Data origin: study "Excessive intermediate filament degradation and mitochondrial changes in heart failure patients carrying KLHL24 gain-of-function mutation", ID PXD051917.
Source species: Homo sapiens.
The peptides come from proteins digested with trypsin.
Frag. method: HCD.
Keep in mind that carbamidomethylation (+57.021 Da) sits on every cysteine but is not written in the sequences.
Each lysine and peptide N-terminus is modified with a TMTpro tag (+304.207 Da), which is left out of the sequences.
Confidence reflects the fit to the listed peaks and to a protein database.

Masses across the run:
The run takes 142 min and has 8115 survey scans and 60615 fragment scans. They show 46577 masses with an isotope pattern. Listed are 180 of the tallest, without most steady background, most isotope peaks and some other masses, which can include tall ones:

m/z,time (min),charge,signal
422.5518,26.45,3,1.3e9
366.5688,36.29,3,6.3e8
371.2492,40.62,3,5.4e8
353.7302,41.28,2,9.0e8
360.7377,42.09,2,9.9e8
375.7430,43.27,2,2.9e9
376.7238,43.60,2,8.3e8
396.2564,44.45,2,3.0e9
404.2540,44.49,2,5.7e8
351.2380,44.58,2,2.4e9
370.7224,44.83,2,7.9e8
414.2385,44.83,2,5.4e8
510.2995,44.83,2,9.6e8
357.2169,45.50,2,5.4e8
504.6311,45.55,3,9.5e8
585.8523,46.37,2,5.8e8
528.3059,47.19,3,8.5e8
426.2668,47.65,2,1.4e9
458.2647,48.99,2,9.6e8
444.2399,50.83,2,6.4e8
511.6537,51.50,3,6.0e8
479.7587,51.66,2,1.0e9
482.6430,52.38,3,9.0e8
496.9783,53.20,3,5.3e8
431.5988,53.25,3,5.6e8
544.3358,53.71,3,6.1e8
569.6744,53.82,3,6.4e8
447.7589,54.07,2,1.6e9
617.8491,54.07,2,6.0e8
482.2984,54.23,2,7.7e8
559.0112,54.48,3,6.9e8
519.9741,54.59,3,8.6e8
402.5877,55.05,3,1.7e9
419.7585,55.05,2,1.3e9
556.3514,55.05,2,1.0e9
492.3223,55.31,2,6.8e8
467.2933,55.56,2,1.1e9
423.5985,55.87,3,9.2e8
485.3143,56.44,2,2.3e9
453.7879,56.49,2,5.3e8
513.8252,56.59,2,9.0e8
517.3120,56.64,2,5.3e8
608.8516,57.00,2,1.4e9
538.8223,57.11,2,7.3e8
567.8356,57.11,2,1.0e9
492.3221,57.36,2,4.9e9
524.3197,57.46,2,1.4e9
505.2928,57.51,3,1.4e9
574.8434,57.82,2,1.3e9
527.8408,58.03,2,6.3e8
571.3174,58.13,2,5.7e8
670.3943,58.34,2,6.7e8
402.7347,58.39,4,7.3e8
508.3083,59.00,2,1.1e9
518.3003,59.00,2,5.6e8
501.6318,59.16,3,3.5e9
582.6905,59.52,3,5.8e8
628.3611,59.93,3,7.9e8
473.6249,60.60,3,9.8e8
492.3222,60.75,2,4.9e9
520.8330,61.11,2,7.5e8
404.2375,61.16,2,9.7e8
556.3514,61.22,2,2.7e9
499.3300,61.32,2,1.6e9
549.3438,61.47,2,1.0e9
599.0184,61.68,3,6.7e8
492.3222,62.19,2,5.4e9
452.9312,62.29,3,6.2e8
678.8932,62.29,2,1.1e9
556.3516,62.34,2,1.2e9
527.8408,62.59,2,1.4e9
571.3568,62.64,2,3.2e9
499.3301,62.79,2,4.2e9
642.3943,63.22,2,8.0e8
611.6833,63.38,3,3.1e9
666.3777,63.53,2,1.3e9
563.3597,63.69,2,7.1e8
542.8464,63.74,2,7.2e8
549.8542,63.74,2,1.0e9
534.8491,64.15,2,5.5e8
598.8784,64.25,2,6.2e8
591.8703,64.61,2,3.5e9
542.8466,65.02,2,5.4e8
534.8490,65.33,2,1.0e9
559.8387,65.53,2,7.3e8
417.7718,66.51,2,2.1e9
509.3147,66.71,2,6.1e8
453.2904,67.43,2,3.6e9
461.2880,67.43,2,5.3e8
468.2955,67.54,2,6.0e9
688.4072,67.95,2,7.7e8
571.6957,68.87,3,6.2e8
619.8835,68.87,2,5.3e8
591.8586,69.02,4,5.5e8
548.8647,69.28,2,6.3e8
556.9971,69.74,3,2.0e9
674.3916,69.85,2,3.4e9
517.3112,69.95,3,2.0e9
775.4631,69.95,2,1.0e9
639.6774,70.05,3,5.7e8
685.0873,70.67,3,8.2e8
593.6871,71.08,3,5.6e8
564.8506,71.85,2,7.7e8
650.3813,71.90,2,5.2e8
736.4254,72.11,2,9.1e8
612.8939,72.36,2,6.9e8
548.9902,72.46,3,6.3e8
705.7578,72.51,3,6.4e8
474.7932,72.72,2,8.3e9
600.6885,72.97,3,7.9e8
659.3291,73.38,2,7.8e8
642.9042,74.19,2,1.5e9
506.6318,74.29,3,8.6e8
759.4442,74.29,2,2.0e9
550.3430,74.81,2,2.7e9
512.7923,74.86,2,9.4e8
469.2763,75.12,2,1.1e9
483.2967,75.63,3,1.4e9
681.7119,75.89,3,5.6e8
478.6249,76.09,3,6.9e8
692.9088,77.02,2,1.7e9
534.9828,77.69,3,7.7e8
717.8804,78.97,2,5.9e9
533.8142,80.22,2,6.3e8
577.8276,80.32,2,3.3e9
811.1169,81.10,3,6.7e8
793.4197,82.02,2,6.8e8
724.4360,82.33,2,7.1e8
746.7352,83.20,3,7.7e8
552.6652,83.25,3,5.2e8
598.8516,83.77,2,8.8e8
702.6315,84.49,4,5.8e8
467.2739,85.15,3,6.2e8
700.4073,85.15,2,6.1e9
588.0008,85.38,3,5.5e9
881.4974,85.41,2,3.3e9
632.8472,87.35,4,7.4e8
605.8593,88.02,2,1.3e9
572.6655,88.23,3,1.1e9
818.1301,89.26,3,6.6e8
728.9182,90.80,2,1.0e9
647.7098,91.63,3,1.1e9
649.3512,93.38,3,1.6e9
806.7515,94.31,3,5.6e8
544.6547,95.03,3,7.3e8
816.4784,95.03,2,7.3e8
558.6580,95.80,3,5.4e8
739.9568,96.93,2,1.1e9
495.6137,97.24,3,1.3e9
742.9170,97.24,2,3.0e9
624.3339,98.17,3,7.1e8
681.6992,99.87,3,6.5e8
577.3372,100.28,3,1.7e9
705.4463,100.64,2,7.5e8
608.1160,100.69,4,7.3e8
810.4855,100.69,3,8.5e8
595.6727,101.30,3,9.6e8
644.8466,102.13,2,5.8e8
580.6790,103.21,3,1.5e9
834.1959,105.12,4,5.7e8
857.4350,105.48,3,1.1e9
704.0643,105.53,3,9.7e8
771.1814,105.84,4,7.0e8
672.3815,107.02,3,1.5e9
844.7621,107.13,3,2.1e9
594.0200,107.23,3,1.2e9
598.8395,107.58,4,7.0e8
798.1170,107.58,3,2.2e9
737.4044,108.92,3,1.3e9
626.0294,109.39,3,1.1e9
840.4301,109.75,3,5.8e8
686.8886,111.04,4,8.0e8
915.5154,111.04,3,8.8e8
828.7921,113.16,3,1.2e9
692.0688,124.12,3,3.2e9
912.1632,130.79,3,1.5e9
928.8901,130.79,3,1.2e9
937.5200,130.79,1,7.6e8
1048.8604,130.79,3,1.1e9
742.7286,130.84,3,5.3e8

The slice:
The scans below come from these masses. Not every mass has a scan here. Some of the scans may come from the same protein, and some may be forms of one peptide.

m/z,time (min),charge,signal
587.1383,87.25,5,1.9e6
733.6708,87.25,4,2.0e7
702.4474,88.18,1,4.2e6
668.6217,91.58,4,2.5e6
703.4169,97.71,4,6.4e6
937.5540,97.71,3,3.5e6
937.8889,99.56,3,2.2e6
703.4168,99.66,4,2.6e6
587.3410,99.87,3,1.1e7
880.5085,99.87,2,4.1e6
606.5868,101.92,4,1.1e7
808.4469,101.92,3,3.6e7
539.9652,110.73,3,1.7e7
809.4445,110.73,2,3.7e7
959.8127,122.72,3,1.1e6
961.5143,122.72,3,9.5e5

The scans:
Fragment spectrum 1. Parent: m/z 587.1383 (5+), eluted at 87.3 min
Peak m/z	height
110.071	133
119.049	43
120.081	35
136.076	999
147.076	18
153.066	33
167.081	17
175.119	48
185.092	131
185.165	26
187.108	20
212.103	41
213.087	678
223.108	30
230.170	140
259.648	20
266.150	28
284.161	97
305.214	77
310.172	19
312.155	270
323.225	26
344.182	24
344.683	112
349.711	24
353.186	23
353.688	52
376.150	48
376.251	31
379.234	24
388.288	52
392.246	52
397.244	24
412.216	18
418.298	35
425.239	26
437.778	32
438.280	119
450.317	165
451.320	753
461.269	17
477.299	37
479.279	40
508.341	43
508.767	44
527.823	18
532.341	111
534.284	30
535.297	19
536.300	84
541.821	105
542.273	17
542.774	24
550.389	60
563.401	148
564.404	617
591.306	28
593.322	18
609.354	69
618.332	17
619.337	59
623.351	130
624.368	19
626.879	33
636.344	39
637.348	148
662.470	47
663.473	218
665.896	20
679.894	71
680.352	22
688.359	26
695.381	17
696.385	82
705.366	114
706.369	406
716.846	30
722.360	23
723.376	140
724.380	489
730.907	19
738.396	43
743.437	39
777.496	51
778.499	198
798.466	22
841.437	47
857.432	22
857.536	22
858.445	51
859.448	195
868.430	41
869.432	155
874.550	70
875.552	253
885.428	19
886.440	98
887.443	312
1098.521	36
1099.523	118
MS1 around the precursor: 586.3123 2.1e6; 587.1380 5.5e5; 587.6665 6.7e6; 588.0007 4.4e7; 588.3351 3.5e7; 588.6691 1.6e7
Suggested sequence: TKDEYLINSQTTEHIVK (99%)
Assignments:
  110.071 imm(H)
  136.076 imm(Y)
  305.214 tag ion
  451.320 y1
  477.299 b3 2+
  541.821 b4 2+
  550.389 y2
  623.351 b5 2+
  663.473 y3
  679.894 b6 2+
  730.907 y10 2+

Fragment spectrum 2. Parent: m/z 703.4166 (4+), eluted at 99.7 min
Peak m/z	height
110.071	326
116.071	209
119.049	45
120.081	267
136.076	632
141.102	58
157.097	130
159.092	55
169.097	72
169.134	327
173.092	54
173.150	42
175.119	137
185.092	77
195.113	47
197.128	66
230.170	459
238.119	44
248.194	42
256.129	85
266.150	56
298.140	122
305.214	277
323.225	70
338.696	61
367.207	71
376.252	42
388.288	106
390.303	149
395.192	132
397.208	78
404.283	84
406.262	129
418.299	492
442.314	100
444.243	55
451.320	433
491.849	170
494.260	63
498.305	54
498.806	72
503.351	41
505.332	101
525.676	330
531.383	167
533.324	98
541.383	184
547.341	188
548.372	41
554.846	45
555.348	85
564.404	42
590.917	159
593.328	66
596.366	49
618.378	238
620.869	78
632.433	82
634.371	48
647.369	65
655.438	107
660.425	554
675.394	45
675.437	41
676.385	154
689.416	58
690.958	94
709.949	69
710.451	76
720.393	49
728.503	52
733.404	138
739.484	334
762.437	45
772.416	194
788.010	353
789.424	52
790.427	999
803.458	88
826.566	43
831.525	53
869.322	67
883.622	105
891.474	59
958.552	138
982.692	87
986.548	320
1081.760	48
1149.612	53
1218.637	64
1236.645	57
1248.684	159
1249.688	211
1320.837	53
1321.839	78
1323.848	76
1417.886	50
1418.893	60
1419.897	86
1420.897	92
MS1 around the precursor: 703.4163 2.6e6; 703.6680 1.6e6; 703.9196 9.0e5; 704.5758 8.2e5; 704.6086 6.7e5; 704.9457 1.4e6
Suggested sequence: LEEGGPVYSPPAEVVVKK (99%)
Assignments:
  136.076 imm(Y)
  141.102 int(PA-CO)
  157.097 int(SP-CO)
  169.097 int(PA)
  169.134 int(PV-CO)
  185.092 int(SP)
  195.113 int(PP)
  197.128 int(PV)
  266.150 int(PPA)
  298.140 int(PAE)
  305.214 tag ion
  390.303 a1
  395.192 int(PPAE)
  397.208 int(PAEV)
  418.299 b1
  442.314 y2 2+
  451.320 y1
  491.849 y3 2+
  494.260 int(PPAEV)
  525.676 y9 3+
  541.383 y4 2+
  547.341 b2
  590.917 y5 2+
  593.328 int(PPAEVV)
  655.438 y6 2+
  676.385 b3
  690.958 y7 2+
  733.404 b4
  739.484 y8 2+
  762.437 a5
  772.416 b5-H2O
  788.010 y9 2+
  790.427 b5
  831.525 y10 2+
  883.622 y2
  958.552 a7
  982.692 y3
  986.548 b7
  1081.760 y4
  1149.612 b8
  1218.637 b9-H2O
  1236.645 b9

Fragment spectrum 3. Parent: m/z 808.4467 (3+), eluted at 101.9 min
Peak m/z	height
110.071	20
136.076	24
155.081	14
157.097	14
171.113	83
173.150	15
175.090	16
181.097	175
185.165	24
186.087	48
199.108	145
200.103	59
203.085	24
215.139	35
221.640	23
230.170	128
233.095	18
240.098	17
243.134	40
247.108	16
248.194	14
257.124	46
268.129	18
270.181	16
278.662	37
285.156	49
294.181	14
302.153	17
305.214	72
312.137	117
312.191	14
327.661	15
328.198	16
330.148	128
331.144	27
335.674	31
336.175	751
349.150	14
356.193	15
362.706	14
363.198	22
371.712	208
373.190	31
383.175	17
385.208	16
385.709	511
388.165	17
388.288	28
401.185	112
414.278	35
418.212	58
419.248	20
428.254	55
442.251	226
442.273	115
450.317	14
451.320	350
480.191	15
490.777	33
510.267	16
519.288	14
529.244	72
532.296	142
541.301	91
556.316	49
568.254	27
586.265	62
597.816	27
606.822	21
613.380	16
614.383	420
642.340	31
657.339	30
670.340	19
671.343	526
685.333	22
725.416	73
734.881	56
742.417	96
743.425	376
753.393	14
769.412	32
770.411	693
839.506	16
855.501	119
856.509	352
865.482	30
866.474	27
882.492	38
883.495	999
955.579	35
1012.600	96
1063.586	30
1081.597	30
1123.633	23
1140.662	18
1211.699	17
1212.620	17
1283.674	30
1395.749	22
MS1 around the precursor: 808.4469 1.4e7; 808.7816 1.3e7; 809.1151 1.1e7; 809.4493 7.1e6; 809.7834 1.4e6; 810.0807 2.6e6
Suggested sequence: HNDVIPTMAQGVIEYK (99%)
Assignments:
  110.071 imm(H)
  136.076 imm(Y)
  157.097 int(GV)
  171.113 int(PT-CO)
  175.090 int(MA-CO)
  181.097 int(PT-H2O)
  186.087 int(QG)
  199.108 int(PT)
  200.103 int(AQ)
  203.085 int(MA)
  215.139 int(IE-CO)
  221.640 b1 2+
  233.095 int(TM)
  243.134 int(IE)
  257.124 int(AQG)
  270.181 int(GVI)
  278.662 b2 2+
  285.156 int(QGV)
  294.181 int(IPT-H2O)
  305.214 tag ion
  312.137 int(PTM-H2O)
  312.191 int(IPT)
  327.661 b3-NH3 2+
  330.148 int(PTM)
  331.144 int(MAQ)
  336.175 b3 2+
  356.193 int(AQGV)
  385.709 b4 2+
  388.165 int(MAQG)
  401.185 int(PTMA)
  414.278 a1
  442.251 b5 2+
  442.273 b1
  451.320 y1
  490.777 b6 2+
  529.244 int(PTMAQ)
  532.296 b7-H2O 2+
  541.301 b7 2+
  556.316 b2
  586.265 int(PTMAQG)
  597.816 b8-H2O 2+
  606.822 b8 2+
  614.383 y2
  642.340 b9 2+
  671.343 b3
  725.416 y3-H2O
  734.881 b11 2+
  742.417 a4
  743.425 y3
  770.411 b4
  855.501 a5
  856.509 y4
  865.482 b5-H2O
  866.474 b5-NH3
  883.495 b5
  955.579 y5
  1012.600 y6
  1063.586 b7-H2O
  1081.597 b7
  1123.633 y7-NH3
  1140.662 y7
  1211.699 y8
  1283.674 b9

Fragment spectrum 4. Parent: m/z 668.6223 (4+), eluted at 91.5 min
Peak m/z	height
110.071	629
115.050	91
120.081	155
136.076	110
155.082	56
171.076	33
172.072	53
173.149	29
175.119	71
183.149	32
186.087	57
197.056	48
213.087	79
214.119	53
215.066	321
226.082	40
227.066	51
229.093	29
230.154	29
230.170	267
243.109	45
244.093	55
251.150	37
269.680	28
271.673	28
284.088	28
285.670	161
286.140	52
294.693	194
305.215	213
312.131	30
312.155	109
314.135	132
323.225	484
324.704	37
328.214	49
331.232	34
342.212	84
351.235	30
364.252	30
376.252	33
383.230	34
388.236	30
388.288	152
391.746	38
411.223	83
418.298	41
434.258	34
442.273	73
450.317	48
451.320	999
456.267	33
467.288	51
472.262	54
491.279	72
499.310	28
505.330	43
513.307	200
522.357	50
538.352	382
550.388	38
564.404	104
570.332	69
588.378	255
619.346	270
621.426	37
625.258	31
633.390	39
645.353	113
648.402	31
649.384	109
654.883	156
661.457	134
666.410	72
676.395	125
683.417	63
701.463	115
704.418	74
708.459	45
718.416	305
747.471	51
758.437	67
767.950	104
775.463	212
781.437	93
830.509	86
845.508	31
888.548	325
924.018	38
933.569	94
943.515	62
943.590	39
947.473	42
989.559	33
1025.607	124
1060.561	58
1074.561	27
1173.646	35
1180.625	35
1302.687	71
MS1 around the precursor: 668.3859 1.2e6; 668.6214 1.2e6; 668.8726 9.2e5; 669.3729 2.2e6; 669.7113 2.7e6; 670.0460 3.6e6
Suggested sequence: SLGNVIHPDVVVNGGQDQSK (99%)
Assignments:
  110.071 imm(H)
  115.050 int(GG)
  172.072 int(GN)
  186.087 int(GQ)
  213.087 int(PD)
  214.119 int(NV)
  229.093 int(NGG)
  243.109 int(GGQ)
  244.093 int(QD)
  251.150 int(IH)
  269.680 y2 2+
  305.215 tag ion
  312.155 int(PDV)
  324.704 y3-H2O 2+
  364.252 a1
  411.223 int(PDVV)
  451.320 y1
  505.330 b2
  513.307 b7 2+
  538.352 y2
  619.346 b9 2+
  648.402 y3-H2O
  649.384 y3-NH3
  666.410 y3
  676.395 b4
  718.416 b11 2+
  747.471 a5
  758.437 b5-NH3
  767.950 b12 2+
  775.463 b5
  781.437 y4
  888.548 b6
  1025.607 b7

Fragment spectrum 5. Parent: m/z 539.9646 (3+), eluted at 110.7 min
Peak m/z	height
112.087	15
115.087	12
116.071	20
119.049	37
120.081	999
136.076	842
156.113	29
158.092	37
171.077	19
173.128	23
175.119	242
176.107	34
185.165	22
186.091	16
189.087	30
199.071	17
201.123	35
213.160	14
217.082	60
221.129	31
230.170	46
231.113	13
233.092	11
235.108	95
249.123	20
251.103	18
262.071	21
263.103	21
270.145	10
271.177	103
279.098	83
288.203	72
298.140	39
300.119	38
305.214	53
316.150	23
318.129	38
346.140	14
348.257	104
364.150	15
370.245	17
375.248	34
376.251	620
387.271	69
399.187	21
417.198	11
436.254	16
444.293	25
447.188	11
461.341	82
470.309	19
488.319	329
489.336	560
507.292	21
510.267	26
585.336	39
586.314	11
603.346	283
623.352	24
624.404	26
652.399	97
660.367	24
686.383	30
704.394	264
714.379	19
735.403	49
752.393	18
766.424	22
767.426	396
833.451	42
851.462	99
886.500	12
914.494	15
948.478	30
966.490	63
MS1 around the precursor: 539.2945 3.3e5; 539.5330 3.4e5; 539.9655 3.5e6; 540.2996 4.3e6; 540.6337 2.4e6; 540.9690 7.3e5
Suggested sequence: AIYDFTDTVIR (99%)
Assignments:
  112.087 imm(R-NH3)
  120.081 imm(F)
  136.076 imm(Y)
  158.092 y1-NH3
  173.128 int(TV-CO)
  175.119 y1
  185.165 int(VI-CO)
  189.087 int(TD-CO)
  199.071 int(TD-H2O)
  201.123 int(TV)
  213.160 int(VI)
  217.082 int(TD)
  221.129 int(FT-CO)
  231.113 int(FT-H2O)
  235.108 int(DF-CO)
  249.123 int(FT)
  251.103 int(YD-CO)
  263.103 int(DF)
  271.177 y2-NH3
  279.098 int(YD)
  288.203 y2
  298.140 int(DTV-H2O)
  300.119 int(TDT-H2O)
  305.214 tag ion
  316.150 int(DTV)
  318.129 int(TDT)
  346.140 int(DFT-H2O)
  348.257 a1
  364.150 int(DFT)
  370.245 y3-NH3
  376.251 b1
  387.271 y3
  417.198 int(TDTV)
  461.341 a2
  470.309 y4-H2O
  488.319 y4
  489.336 b2
  585.336 y5-H2O
  586.314 y5-NH3
  603.346 y5
  624.404 a3
  652.399 b3
  686.383 y6-H2O
  704.394 y6
  767.426 b4
  833.451 y7-H2O
  851.462 y7
  886.500 a5
  914.494 b5
  948.478 y8-H2O
  966.490 y8

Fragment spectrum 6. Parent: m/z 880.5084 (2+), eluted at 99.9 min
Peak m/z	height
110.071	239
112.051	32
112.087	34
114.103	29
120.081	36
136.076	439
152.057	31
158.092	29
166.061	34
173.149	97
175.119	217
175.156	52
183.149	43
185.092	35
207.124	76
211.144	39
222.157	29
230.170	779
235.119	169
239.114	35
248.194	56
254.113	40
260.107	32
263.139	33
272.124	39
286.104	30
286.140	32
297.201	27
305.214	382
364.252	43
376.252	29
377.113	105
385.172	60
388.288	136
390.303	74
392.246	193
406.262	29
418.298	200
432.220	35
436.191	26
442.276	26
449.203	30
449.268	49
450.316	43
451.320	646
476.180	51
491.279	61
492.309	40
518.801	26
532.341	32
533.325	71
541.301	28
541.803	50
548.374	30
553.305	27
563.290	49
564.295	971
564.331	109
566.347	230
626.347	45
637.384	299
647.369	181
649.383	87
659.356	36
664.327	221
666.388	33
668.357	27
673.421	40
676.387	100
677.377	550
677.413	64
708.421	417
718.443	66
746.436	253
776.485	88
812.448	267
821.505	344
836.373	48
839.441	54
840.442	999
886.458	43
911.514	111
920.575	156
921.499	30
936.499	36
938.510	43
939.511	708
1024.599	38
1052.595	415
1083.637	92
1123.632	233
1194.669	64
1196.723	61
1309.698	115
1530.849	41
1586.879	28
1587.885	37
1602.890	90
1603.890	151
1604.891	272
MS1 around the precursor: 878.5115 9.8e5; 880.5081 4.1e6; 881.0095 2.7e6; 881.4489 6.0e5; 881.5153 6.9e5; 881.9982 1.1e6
Suggested sequence: SGDLYVLAADK (99%)
Assignments:
  136.076 imm(Y)
  263.139 int(YV)
  286.140 int(GDL)
  305.214 tag ion
  364.252 a1
  392.246 b1
  449.203 int(GDLY)
  449.268 b2
  451.320 y1
  564.295 b3
  566.347 y2
  637.384 y3
  647.369 y9-H2O 2+
  649.383 a4
  677.377 b4
  708.421 y4
  812.448 a5
  821.505 y5
  840.442 b5
  911.514 a6
  920.575 y6
  921.499 b6-H2O
  939.511 b6
  1024.599 a7
  1052.595 b7
  1083.637 y7
  1123.632 b8
  1194.669 b9
  1196.723 y8
  1309.698 b10

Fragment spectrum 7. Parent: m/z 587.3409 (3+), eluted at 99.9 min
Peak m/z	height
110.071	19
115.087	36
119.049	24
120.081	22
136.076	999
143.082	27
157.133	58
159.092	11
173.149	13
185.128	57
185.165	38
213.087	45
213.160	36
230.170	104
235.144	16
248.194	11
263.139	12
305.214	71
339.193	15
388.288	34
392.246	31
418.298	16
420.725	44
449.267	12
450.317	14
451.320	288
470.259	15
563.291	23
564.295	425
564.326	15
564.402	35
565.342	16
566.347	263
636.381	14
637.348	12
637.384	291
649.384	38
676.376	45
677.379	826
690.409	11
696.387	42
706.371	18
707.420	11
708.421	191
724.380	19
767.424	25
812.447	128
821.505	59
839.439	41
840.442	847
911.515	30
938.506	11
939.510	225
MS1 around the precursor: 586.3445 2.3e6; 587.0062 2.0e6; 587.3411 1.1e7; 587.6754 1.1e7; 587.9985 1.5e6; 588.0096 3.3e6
Same neutral mass as scan 6, in a different charge state and at about the same time. Shared peaks include scan 6's b4, b5, b6, y1, y2, y3, y4 and y5.
Suggested sequence: SGDLYVLAADK (99%)
Assignments:
  115.087 int(AA-CO)
  136.076 imm(Y)
  143.082 int(AA)
  157.133 int(LA-CO)
  185.128 int(LA)
  185.165 int(VL-CO)
  213.160 int(VL)
  235.144 int(YV-CO)
  263.139 int(YV)
  305.214 tag ion
  392.246 b1
  449.267 b2
  451.320 y1
  564.295 b3
  566.347 y2
  637.384 y3
  649.384 a4
  676.376 y10-NH3 2+
  677.379 b4
  690.409 y4-H2O
  708.421 y4
  812.447 a5
  821.505 y5
  840.442 b5
  911.515 a6
  939.510 b6

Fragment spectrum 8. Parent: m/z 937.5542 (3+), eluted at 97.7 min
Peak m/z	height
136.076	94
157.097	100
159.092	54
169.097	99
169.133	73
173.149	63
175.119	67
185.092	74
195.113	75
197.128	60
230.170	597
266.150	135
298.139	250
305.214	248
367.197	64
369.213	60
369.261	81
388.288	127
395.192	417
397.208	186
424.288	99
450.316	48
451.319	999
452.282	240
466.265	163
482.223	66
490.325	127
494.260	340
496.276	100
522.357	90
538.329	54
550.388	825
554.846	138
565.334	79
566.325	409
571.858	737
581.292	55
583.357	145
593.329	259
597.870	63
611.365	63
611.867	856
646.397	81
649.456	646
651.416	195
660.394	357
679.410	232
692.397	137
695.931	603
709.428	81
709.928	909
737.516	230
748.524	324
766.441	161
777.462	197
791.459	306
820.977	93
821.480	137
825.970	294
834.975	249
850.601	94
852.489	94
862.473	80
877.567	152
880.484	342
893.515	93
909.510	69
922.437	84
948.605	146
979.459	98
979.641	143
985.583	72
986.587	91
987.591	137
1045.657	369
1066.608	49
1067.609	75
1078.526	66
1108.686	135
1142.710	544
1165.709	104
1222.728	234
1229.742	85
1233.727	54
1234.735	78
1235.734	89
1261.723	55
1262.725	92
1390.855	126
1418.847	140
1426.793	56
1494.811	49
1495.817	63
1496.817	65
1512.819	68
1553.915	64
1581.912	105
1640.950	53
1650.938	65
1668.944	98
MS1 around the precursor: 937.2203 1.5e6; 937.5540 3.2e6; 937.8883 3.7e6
Suggested sequence: KLEEGGPVYSPPAEVVVK (99%)
Assignments:
  136.076 imm(Y)
  157.097 int(SP-CO)
  169.097 int(PA)
  169.133 int(PV-CO)
  185.092 int(SP)
  195.113 int(PP)
  197.128 int(PV)
  266.150 int(PPA)
  298.139 int(PAE)
  305.214 tag ion
  369.261 b1 2+
  395.192 int(PPAE)
  397.208 int(PAEV)
  451.319 y1
  490.325 b3 2+
  494.260 int(PPAEV)
  496.276 int(PAEVV)
  550.388 y2
  554.846 b4 2+
  571.858 y8 2+
  583.357 b5 2+
  593.329 int(PPAEVV)
  611.867 b6 2+
  649.456 y3
  660.394 b7 2+
  709.928 b8 2+
  737.516 b1
  748.524 y4
  791.459 b9 2+
  825.970 b10-H2O 2+
  834.975 b10 2+
  850.601 b2
  877.567 y5
  948.605 y6
  979.641 b3
  1045.657 y7
  1108.686 b4
  1142.710 y8
  1165.709 b5
  1222.728 b6
  1229.742 y9
  1390.855 a8
  1418.847 b8
  1553.915 a9
  1581.912 b9
  1640.950 a10
  1650.938 b10-H2O
  1668.944 b10

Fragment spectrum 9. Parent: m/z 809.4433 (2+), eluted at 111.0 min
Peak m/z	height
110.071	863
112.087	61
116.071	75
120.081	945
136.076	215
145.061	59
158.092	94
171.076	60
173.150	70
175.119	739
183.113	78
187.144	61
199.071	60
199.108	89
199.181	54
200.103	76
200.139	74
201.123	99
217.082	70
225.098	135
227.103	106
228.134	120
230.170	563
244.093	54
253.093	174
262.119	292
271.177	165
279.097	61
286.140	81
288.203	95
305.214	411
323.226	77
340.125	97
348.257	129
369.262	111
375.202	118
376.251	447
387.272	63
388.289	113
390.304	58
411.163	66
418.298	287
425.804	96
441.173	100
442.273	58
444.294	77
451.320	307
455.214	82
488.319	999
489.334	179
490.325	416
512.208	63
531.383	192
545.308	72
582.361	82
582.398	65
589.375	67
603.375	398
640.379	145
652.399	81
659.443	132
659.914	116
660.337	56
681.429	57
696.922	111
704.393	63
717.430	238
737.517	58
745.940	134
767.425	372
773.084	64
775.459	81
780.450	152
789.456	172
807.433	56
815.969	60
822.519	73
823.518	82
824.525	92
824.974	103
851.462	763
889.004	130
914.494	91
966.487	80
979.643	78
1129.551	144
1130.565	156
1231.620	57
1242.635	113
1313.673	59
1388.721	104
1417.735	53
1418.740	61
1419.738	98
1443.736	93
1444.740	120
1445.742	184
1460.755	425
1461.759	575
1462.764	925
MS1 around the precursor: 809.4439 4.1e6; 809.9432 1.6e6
Same neutral mass as scan 5, in a different charge state and at about the same time. The peaks in common include scan 5's b5, y1, y2, y3, y4, y6, y7 and y8.
Suggested sequence: AIYDFTDTVIR (99%)
Assignments:
  112.087 imm(R-NH3)
  120.081 imm(F)
  136.076 imm(Y)
  158.092 y1-NH3
  175.119 y1
  271.177 y2-NH3
  288.203 y2
  305.214 tag ion
  348.257 a1
  369.262 y3-H2O
  376.251 b1
  387.272 y3
  488.319 y4
  489.334 b2
  652.399 b3
  704.393 y6
  767.425 b4
  851.462 y7
  914.494 b5
  966.487 y8
  1129.551 y9
  1130.565 b7
  1231.620 b8
  1242.635 y10

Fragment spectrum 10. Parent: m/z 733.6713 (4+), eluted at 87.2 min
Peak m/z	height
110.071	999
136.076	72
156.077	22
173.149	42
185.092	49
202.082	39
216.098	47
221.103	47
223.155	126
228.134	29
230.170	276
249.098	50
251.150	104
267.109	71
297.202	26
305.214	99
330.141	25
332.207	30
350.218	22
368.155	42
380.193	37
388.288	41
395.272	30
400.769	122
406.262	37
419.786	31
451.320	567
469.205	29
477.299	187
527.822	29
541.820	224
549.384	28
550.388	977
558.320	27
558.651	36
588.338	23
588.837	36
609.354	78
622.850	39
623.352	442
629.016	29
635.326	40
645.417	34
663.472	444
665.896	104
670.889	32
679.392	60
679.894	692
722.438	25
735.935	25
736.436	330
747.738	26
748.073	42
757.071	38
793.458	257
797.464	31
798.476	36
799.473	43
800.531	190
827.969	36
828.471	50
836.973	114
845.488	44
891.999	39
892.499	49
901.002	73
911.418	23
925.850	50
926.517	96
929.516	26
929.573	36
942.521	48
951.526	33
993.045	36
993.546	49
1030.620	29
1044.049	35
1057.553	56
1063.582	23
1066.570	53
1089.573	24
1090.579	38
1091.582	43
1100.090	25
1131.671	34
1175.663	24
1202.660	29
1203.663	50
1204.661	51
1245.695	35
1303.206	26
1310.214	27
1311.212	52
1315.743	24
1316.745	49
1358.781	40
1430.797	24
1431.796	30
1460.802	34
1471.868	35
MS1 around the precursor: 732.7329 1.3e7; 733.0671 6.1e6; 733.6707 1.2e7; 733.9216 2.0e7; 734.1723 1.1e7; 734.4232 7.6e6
The same neutral mass as scan 1, in a different charge state and at about the same time. Recurring here: scan 1's b3 2+, b4 2+, b5 2+, b6 2+, y1, y2 and y3.
Suggested sequence: TKDEYLINSQTTEHIVK (99%)
Assignments:
  110.071 imm(H)
  136.076 imm(Y)
  202.082 int(NS)
  216.098 int(SQ)
  223.155 int(HI-CO)
  228.134 int(IN)
  249.098 int(EH-H2O)
  251.150 int(HI)
  267.109 int(EH)
  305.214 tag ion
  330.141 int(NSQ)
  350.218 int(HIV)
  368.155 int(TEH)
  380.193 int(EHI)
  400.769 y4 2+
  406.262 b1
  419.786 b2 2+
  451.320 y1
  469.205 int(TTEH)
  477.299 b3 2+
  541.820 b4 2+
  550.388 y2
  623.352 b5 2+
  663.472 y3
  670.889 b6-H2O 2+
  679.894 b6 2+
  736.436 b7 2+
  757.071 b14 3+
  793.458 b8 2+
  800.531 y4
  827.969 b9-H2O 2+
  828.471 b9-H2O 2+ 13C
  836.973 b9 2+
  891.999 b10-H2O 2+
  892.499 b10-H2O 2+ 13C
  901.002 b10 2+
  929.573 y5
  942.521 b11-H2O 2+
  951.526 b11 2+
  993.045 b12-H2O 2+
  993.546 b12-NH3 2+
  1030.620 y6
  1066.570 b13 2+
  1131.671 y7
  1245.695 b5
  1358.781 b6
  1460.802 y10
  1471.868 b7

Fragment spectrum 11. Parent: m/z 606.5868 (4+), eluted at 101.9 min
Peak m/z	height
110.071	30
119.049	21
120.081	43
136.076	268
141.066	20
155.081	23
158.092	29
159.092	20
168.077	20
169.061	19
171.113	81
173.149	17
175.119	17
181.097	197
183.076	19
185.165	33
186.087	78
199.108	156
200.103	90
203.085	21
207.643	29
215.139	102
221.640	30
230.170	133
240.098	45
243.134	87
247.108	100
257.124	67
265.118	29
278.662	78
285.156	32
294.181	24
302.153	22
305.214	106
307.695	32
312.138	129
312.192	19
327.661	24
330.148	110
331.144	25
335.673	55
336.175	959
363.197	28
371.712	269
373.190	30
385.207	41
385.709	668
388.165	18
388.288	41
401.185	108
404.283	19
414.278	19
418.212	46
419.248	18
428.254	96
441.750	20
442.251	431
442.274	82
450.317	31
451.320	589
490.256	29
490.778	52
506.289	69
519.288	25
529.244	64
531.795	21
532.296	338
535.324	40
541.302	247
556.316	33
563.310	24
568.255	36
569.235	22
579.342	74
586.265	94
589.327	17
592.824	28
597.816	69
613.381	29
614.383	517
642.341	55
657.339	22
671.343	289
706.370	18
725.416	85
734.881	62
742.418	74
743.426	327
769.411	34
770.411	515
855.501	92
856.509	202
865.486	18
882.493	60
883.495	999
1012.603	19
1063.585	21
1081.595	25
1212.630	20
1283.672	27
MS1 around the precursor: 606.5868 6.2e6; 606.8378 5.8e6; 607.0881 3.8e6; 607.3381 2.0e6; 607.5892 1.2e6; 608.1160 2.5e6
Same neutral mass as scan 3, in a different charge state and at about the same time. Shared peaks include that scan's b9, b9 2+, b11 2+, y1, y2, y3, y4 and y6.
Suggested sequence: HNDVIPTMAQGVIEYK (99%)
Assignments:
  110.071 imm(H)
  136.076 imm(Y)
  158.092 int(QG-CO)
  171.113 int(PT-CO)
  181.097 int(PT-H2O)
  186.087 int(QG)
  199.108 int(PT)
  200.103 int(AQ)
  203.085 int(MA)
  215.139 int(IE-CO)
  221.640 b1 2+
  243.134 int(IE)
  257.124 int(AQG)
  278.662 b2 2+
  285.156 int(QGV)
  294.181 int(IPT-H2O)
  305.214 tag ion
  307.695 y2 2+
  312.138 int(PTM-H2O)
  312.192 int(IPT)
  327.661 b3-NH3 2+
  330.148 int(PTM)
  331.144 int(MAQ)
  336.175 b3 2+
  385.709 b4 2+
  388.165 int(MAQG)
  401.185 int(PTMA)
  414.278 a1
  442.251 b5 2+
  442.274 b1
  451.320 y1
  490.778 b6 2+
  529.244 int(PTMAQ)
  532.296 b7-H2O 2+
  541.302 b7 2+
  556.316 b2
  586.265 int(PTMAQG)
  597.816 b8-H2O 2+
  614.383 y2
  642.341 b9 2+
  671.343 b3
  706.370 b10 2+
  725.416 y3-H2O
  734.881 b11 2+
  742.418 a4
  743.426 y3
  770.411 b4
  855.501 a5
  856.509 y4
  865.486 b5-H2O
  883.495 b5
  1012.603 y6
  1063.585 b7-H2O
  1081.595 b7
  1212.630 b8
  1283.672 b9

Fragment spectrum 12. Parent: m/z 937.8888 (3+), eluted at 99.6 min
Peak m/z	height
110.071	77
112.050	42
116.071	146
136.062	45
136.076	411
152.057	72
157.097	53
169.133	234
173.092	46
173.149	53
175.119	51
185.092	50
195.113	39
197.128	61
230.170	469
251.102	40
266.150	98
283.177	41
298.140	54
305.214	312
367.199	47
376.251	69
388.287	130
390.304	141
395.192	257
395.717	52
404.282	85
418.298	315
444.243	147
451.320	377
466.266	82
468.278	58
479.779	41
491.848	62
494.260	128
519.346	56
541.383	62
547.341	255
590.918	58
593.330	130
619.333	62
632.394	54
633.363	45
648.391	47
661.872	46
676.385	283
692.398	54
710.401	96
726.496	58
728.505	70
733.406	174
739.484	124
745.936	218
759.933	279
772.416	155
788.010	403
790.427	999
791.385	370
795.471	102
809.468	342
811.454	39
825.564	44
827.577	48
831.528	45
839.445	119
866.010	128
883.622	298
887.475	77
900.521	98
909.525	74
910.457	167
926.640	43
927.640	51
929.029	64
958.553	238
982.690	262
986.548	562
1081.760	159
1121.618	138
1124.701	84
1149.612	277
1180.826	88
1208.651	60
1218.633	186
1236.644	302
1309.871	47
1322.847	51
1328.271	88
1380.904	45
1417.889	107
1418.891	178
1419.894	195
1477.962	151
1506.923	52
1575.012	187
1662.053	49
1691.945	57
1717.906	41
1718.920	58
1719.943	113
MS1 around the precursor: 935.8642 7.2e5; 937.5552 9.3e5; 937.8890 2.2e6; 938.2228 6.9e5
Suggested sequence: LEEGGPVYSPPAEVVVKK at M+1 (99%)
Assignments:
  136.076 imm(Y)
  157.097 int(SP-CO)
  169.133 int(PV-CO)
  185.092 int(SP)
  195.113 int(PP)
  197.128 int(PV)
  251.102 int(YS)
  266.150 int(PPA)
  298.140 int(PAE)
  305.214 tag ion
  390.304 a1
  395.192 int(PPAE)
  418.298 b1
  451.320 y1
  491.848 y3 2+
  494.260 int(PPAEV)
  519.346 a2
  541.383 y4 2+
  547.341 b2
  590.918 y5 2+
  593.330 int(PPAEVV)
  648.391 a3
  676.385 b3
  733.406 b4
  739.484 y8 2+
  772.416 b5-H2O
  788.010 y9 2+
  790.427 b5
  831.528 y10 2+
  883.622 y2
  887.475 b6
  958.553 a7
  982.690 y3
  986.548 b7
  1081.760 y4
  1121.618 a8
  1149.612 b8
  1180.826 y5
  1208.651 a9
  1218.633 b9-H2O
  1236.644 b9
  1309.871 y6
  1380.904 y7
  1477.962 y8
  1575.012 y9
  1662.053 y10

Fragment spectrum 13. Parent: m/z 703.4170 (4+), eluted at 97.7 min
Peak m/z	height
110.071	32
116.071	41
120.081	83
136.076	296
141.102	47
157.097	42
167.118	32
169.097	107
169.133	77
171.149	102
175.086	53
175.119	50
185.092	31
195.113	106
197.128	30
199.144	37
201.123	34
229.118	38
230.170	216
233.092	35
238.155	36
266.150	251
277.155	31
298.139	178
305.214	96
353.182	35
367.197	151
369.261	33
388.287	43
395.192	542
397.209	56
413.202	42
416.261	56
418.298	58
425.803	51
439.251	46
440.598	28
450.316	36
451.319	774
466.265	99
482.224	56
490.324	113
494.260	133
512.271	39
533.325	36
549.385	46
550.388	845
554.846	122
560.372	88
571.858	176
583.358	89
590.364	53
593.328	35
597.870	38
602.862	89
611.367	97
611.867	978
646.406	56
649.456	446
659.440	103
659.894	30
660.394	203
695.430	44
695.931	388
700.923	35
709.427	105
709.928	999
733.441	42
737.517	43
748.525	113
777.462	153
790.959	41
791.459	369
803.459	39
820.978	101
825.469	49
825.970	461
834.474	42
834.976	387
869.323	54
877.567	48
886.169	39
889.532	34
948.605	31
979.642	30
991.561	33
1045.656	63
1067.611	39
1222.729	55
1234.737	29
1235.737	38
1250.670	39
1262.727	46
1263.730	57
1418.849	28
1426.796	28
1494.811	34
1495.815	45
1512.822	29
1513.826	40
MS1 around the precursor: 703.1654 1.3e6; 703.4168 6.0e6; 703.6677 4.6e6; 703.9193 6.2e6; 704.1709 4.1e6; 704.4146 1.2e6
The same neutral mass as scan 8, in a different charge state and at about the same time. Shared peaks include scan 8's y1, y2, y3, y4, y5, y6, y7 and y8 2+.
Suggested sequence: KLEEGGPVYSPPAEVVVK (99%)
Assignments:
  136.076 imm(Y)
  141.102 int(PA-CO)
  157.097 int(SP-CO)
  167.118 int(PP-CO)
  169.097 int(PA)
  169.133 int(PV-CO)
  171.149 int(VV-CO)
  185.092 int(SP)
  195.113 int(PP)
  197.128 int(PV)
  199.144 int(VV)
  201.123 int(EV-CO)
  229.118 int(EV)
  266.150 int(PPA)
  298.139 int(PAE)
  305.214 tag ion
  353.182 int(SPPA)
  369.261 b1 2+
  395.192 int(PPAE)
  397.209 int(PAEV)
  425.803 b2 2+
  451.319 y1
  490.324 b3 2+
  494.260 int(PPAEV)
  550.388 y2
  554.846 b4 2+
  571.858 y8 2+
  583.358 b5 2+
  593.328 int(PPAEVV)
  602.862 b6-H2O 2+
  611.867 b6 2+
  649.456 y3
  660.394 b7 2+
  700.923 b8-H2O 2+
  709.928 b8 2+
  737.517 b1
  748.525 y4
  791.459 b9 2+
  825.970 b10-H2O 2+
  834.976 b10 2+
  877.567 y5
  948.605 y6
  979.642 b3
  1045.656 y7
  1222.729 b6
  1418.849 b8

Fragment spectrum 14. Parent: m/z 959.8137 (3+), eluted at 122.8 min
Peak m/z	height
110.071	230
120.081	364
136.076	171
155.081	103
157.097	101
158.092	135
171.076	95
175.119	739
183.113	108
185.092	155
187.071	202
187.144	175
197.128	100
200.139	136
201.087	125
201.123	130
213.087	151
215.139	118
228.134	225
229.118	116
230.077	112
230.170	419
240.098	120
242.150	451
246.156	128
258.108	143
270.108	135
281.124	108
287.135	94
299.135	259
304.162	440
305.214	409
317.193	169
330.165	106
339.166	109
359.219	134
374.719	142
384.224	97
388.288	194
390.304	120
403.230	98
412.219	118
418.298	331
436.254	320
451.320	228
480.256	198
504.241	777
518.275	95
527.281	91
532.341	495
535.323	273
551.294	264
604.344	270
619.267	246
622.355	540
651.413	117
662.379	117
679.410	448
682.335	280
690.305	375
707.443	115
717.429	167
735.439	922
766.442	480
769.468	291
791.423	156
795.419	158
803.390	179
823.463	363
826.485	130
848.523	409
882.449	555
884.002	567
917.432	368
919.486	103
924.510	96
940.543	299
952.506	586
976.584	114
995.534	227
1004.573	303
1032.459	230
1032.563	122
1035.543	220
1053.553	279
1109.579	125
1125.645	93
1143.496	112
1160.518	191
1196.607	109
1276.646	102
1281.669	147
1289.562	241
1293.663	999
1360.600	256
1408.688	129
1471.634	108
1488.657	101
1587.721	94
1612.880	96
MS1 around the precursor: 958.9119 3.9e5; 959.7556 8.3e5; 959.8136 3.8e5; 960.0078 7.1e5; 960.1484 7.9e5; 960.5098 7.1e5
Suggested sequence: LNFSGETLDSTDPSNLSLMAYAAR (99%)
Assignments:
  120.081 imm(F)
  136.076 imm(Y)
  158.092 y1-NH3
  175.119 y1
  246.156 y2
  281.124 int(PSN-H2O)
  299.135 int(PSN)
  305.214 tag ion
  317.193 y3
  330.165 int(TLD)
  390.304 a1
  412.219 int(PSNL)
  418.298 b1
  480.256 y4
  532.341 b2
  551.294 y5
  651.413 a3
  662.379 b3-NH3
  679.410 b3
  682.335 y6
  766.442 b4
  795.419 y7
  823.463 b5
  882.449 y8
  924.510 a6
  952.506 b6
  995.534 y9
  1035.543 b7-H2O
  1053.553 b7
  1109.579 y10
  1196.607 y11
  1276.646 y12-NH3
  1281.669 b9
  1293.663 y12
  1408.688 y13
Looks chimeric with: MVSLLQEKNDLQLQVQAEQDNLADAEER, 4+, precursor 959.76. Ions: y2 304.162, y4 504.241, b2 535.323, y5 619.267, b3 622.355, y6 690.305, b4 735.439, y7 803.390, b5 848.523, y8 917.432, b6 976.584, y9 1032.459, y10 1160.518, y11 1289.562, y12 1360.600, y13 1488.657, y14 1587.721

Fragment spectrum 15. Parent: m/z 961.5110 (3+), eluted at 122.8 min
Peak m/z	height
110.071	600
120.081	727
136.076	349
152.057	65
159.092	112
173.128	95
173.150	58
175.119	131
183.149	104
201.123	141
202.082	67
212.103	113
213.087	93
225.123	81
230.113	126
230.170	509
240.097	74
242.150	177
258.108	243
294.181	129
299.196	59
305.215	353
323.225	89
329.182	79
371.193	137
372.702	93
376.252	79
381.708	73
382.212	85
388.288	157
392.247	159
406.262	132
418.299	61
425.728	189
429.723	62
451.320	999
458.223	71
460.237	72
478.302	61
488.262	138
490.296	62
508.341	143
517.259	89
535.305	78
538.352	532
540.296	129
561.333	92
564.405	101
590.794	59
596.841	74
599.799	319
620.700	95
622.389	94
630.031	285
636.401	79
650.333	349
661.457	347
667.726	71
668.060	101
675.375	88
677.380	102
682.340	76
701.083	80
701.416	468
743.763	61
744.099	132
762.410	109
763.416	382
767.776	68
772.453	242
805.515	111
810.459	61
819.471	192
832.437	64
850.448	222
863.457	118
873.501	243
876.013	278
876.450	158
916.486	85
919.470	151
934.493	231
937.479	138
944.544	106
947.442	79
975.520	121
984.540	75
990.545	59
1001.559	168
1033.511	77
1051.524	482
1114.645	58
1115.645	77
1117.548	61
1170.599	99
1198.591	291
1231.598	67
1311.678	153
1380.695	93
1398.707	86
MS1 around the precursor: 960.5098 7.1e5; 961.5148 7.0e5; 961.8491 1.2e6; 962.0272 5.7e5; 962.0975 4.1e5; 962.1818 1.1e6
Suggested sequence: TEDLSSNFLSLQEIQTAYSK (99%)
Assignments:
  120.081 imm(F)
  136.076 imm(Y)
  173.128 int(LS-CO)
  201.123 int(LS)
  202.082 int(SN)
  212.103 int(QT-H2O)
  230.113 int(QT)
  240.097 int(QE-H2O)
  242.150 int(LQ)
  258.108 int(QE)
  305.215 tag ion
  329.182 int(SLQ)
  371.193 int(LQE)
  406.262 b1
  451.320 y1
  458.223 int(SLQE)
  535.305 b2
  538.352 y2
  650.333 b3
  701.416 y3
  763.416 b4
  772.453 y4
  832.437 b5-H2O
  850.448 b5
  873.501 y5
  919.470 b6-H2O
  937.479 b6
  984.540 y6-NH3
  1001.559 y6
  1033.511 b7-H2O
  1051.524 b7
  1114.645 y7
  1115.645 y7 13C
  1170.599 a8
  1198.591 b8
  1311.678 b9
  1380.695 b10-H2O
  1398.707 b10

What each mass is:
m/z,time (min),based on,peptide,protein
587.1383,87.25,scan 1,TKDEYLINSQTTEHIVK,IARS2
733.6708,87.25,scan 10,TKDEYLINSQTTEHIVK,IARS2
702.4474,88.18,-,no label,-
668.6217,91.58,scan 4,SLGNVIHPDVVVNGGQDQSK,IARS2
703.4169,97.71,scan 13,KLEEGGPVYSPPAEVVVK,LETM1
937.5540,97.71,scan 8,KLEEGGPVYSPPAEVVVK,LETM1
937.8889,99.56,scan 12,LEEGGPVYSPPAEVVVKK at M+1,LETM1
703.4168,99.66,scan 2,LEEGGPVYSPPAEVVVKK,LETM1
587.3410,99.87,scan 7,SGDLYVLAADK,IARS2
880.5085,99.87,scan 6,SGDLYVLAADK,IARS2
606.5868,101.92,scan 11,HNDVIPTMAQGVIEYK,PDK1
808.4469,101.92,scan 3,HNDVIPTMAQGVIEYK,PDK1
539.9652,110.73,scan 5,AIYDFTDTVIR,PDK1
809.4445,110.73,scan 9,AIYDFTDTVIR,PDK1
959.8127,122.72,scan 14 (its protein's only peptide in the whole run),LNFSGETLDSTDPSNLSLMAYAAR,NLRX1 (rests on one peptide)
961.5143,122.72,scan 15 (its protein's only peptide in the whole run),TEDLSSNFLSLQEIQTAYSK,MTMR12 (rests on one peptide)

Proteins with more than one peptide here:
- Scans 1, 4, 6, 7 and 10: 3 peptides of Isoleucine--tRNA ligase, mitochondrial (IARS2, Q9NSE4). These scans cover residues 326-336, 539-555 and 668-687 of its 1012 residues.
- Scans 2, 8, 12 and 13: 2 peptides of Mitochondrial proton/calcium exchanger protein (LETM1, O95202). These scans cover residues 133-151 of its 739 residues.
- Scans 3, 5, 9 and 11: 2 peptides of [Pyruvate dehydrogenase (acetyl-transferring)] kinase isozyme 1, mitochondrial (PDK1, Q15118). These scans cover residues 134-144 and 149-164 of its 436 residues.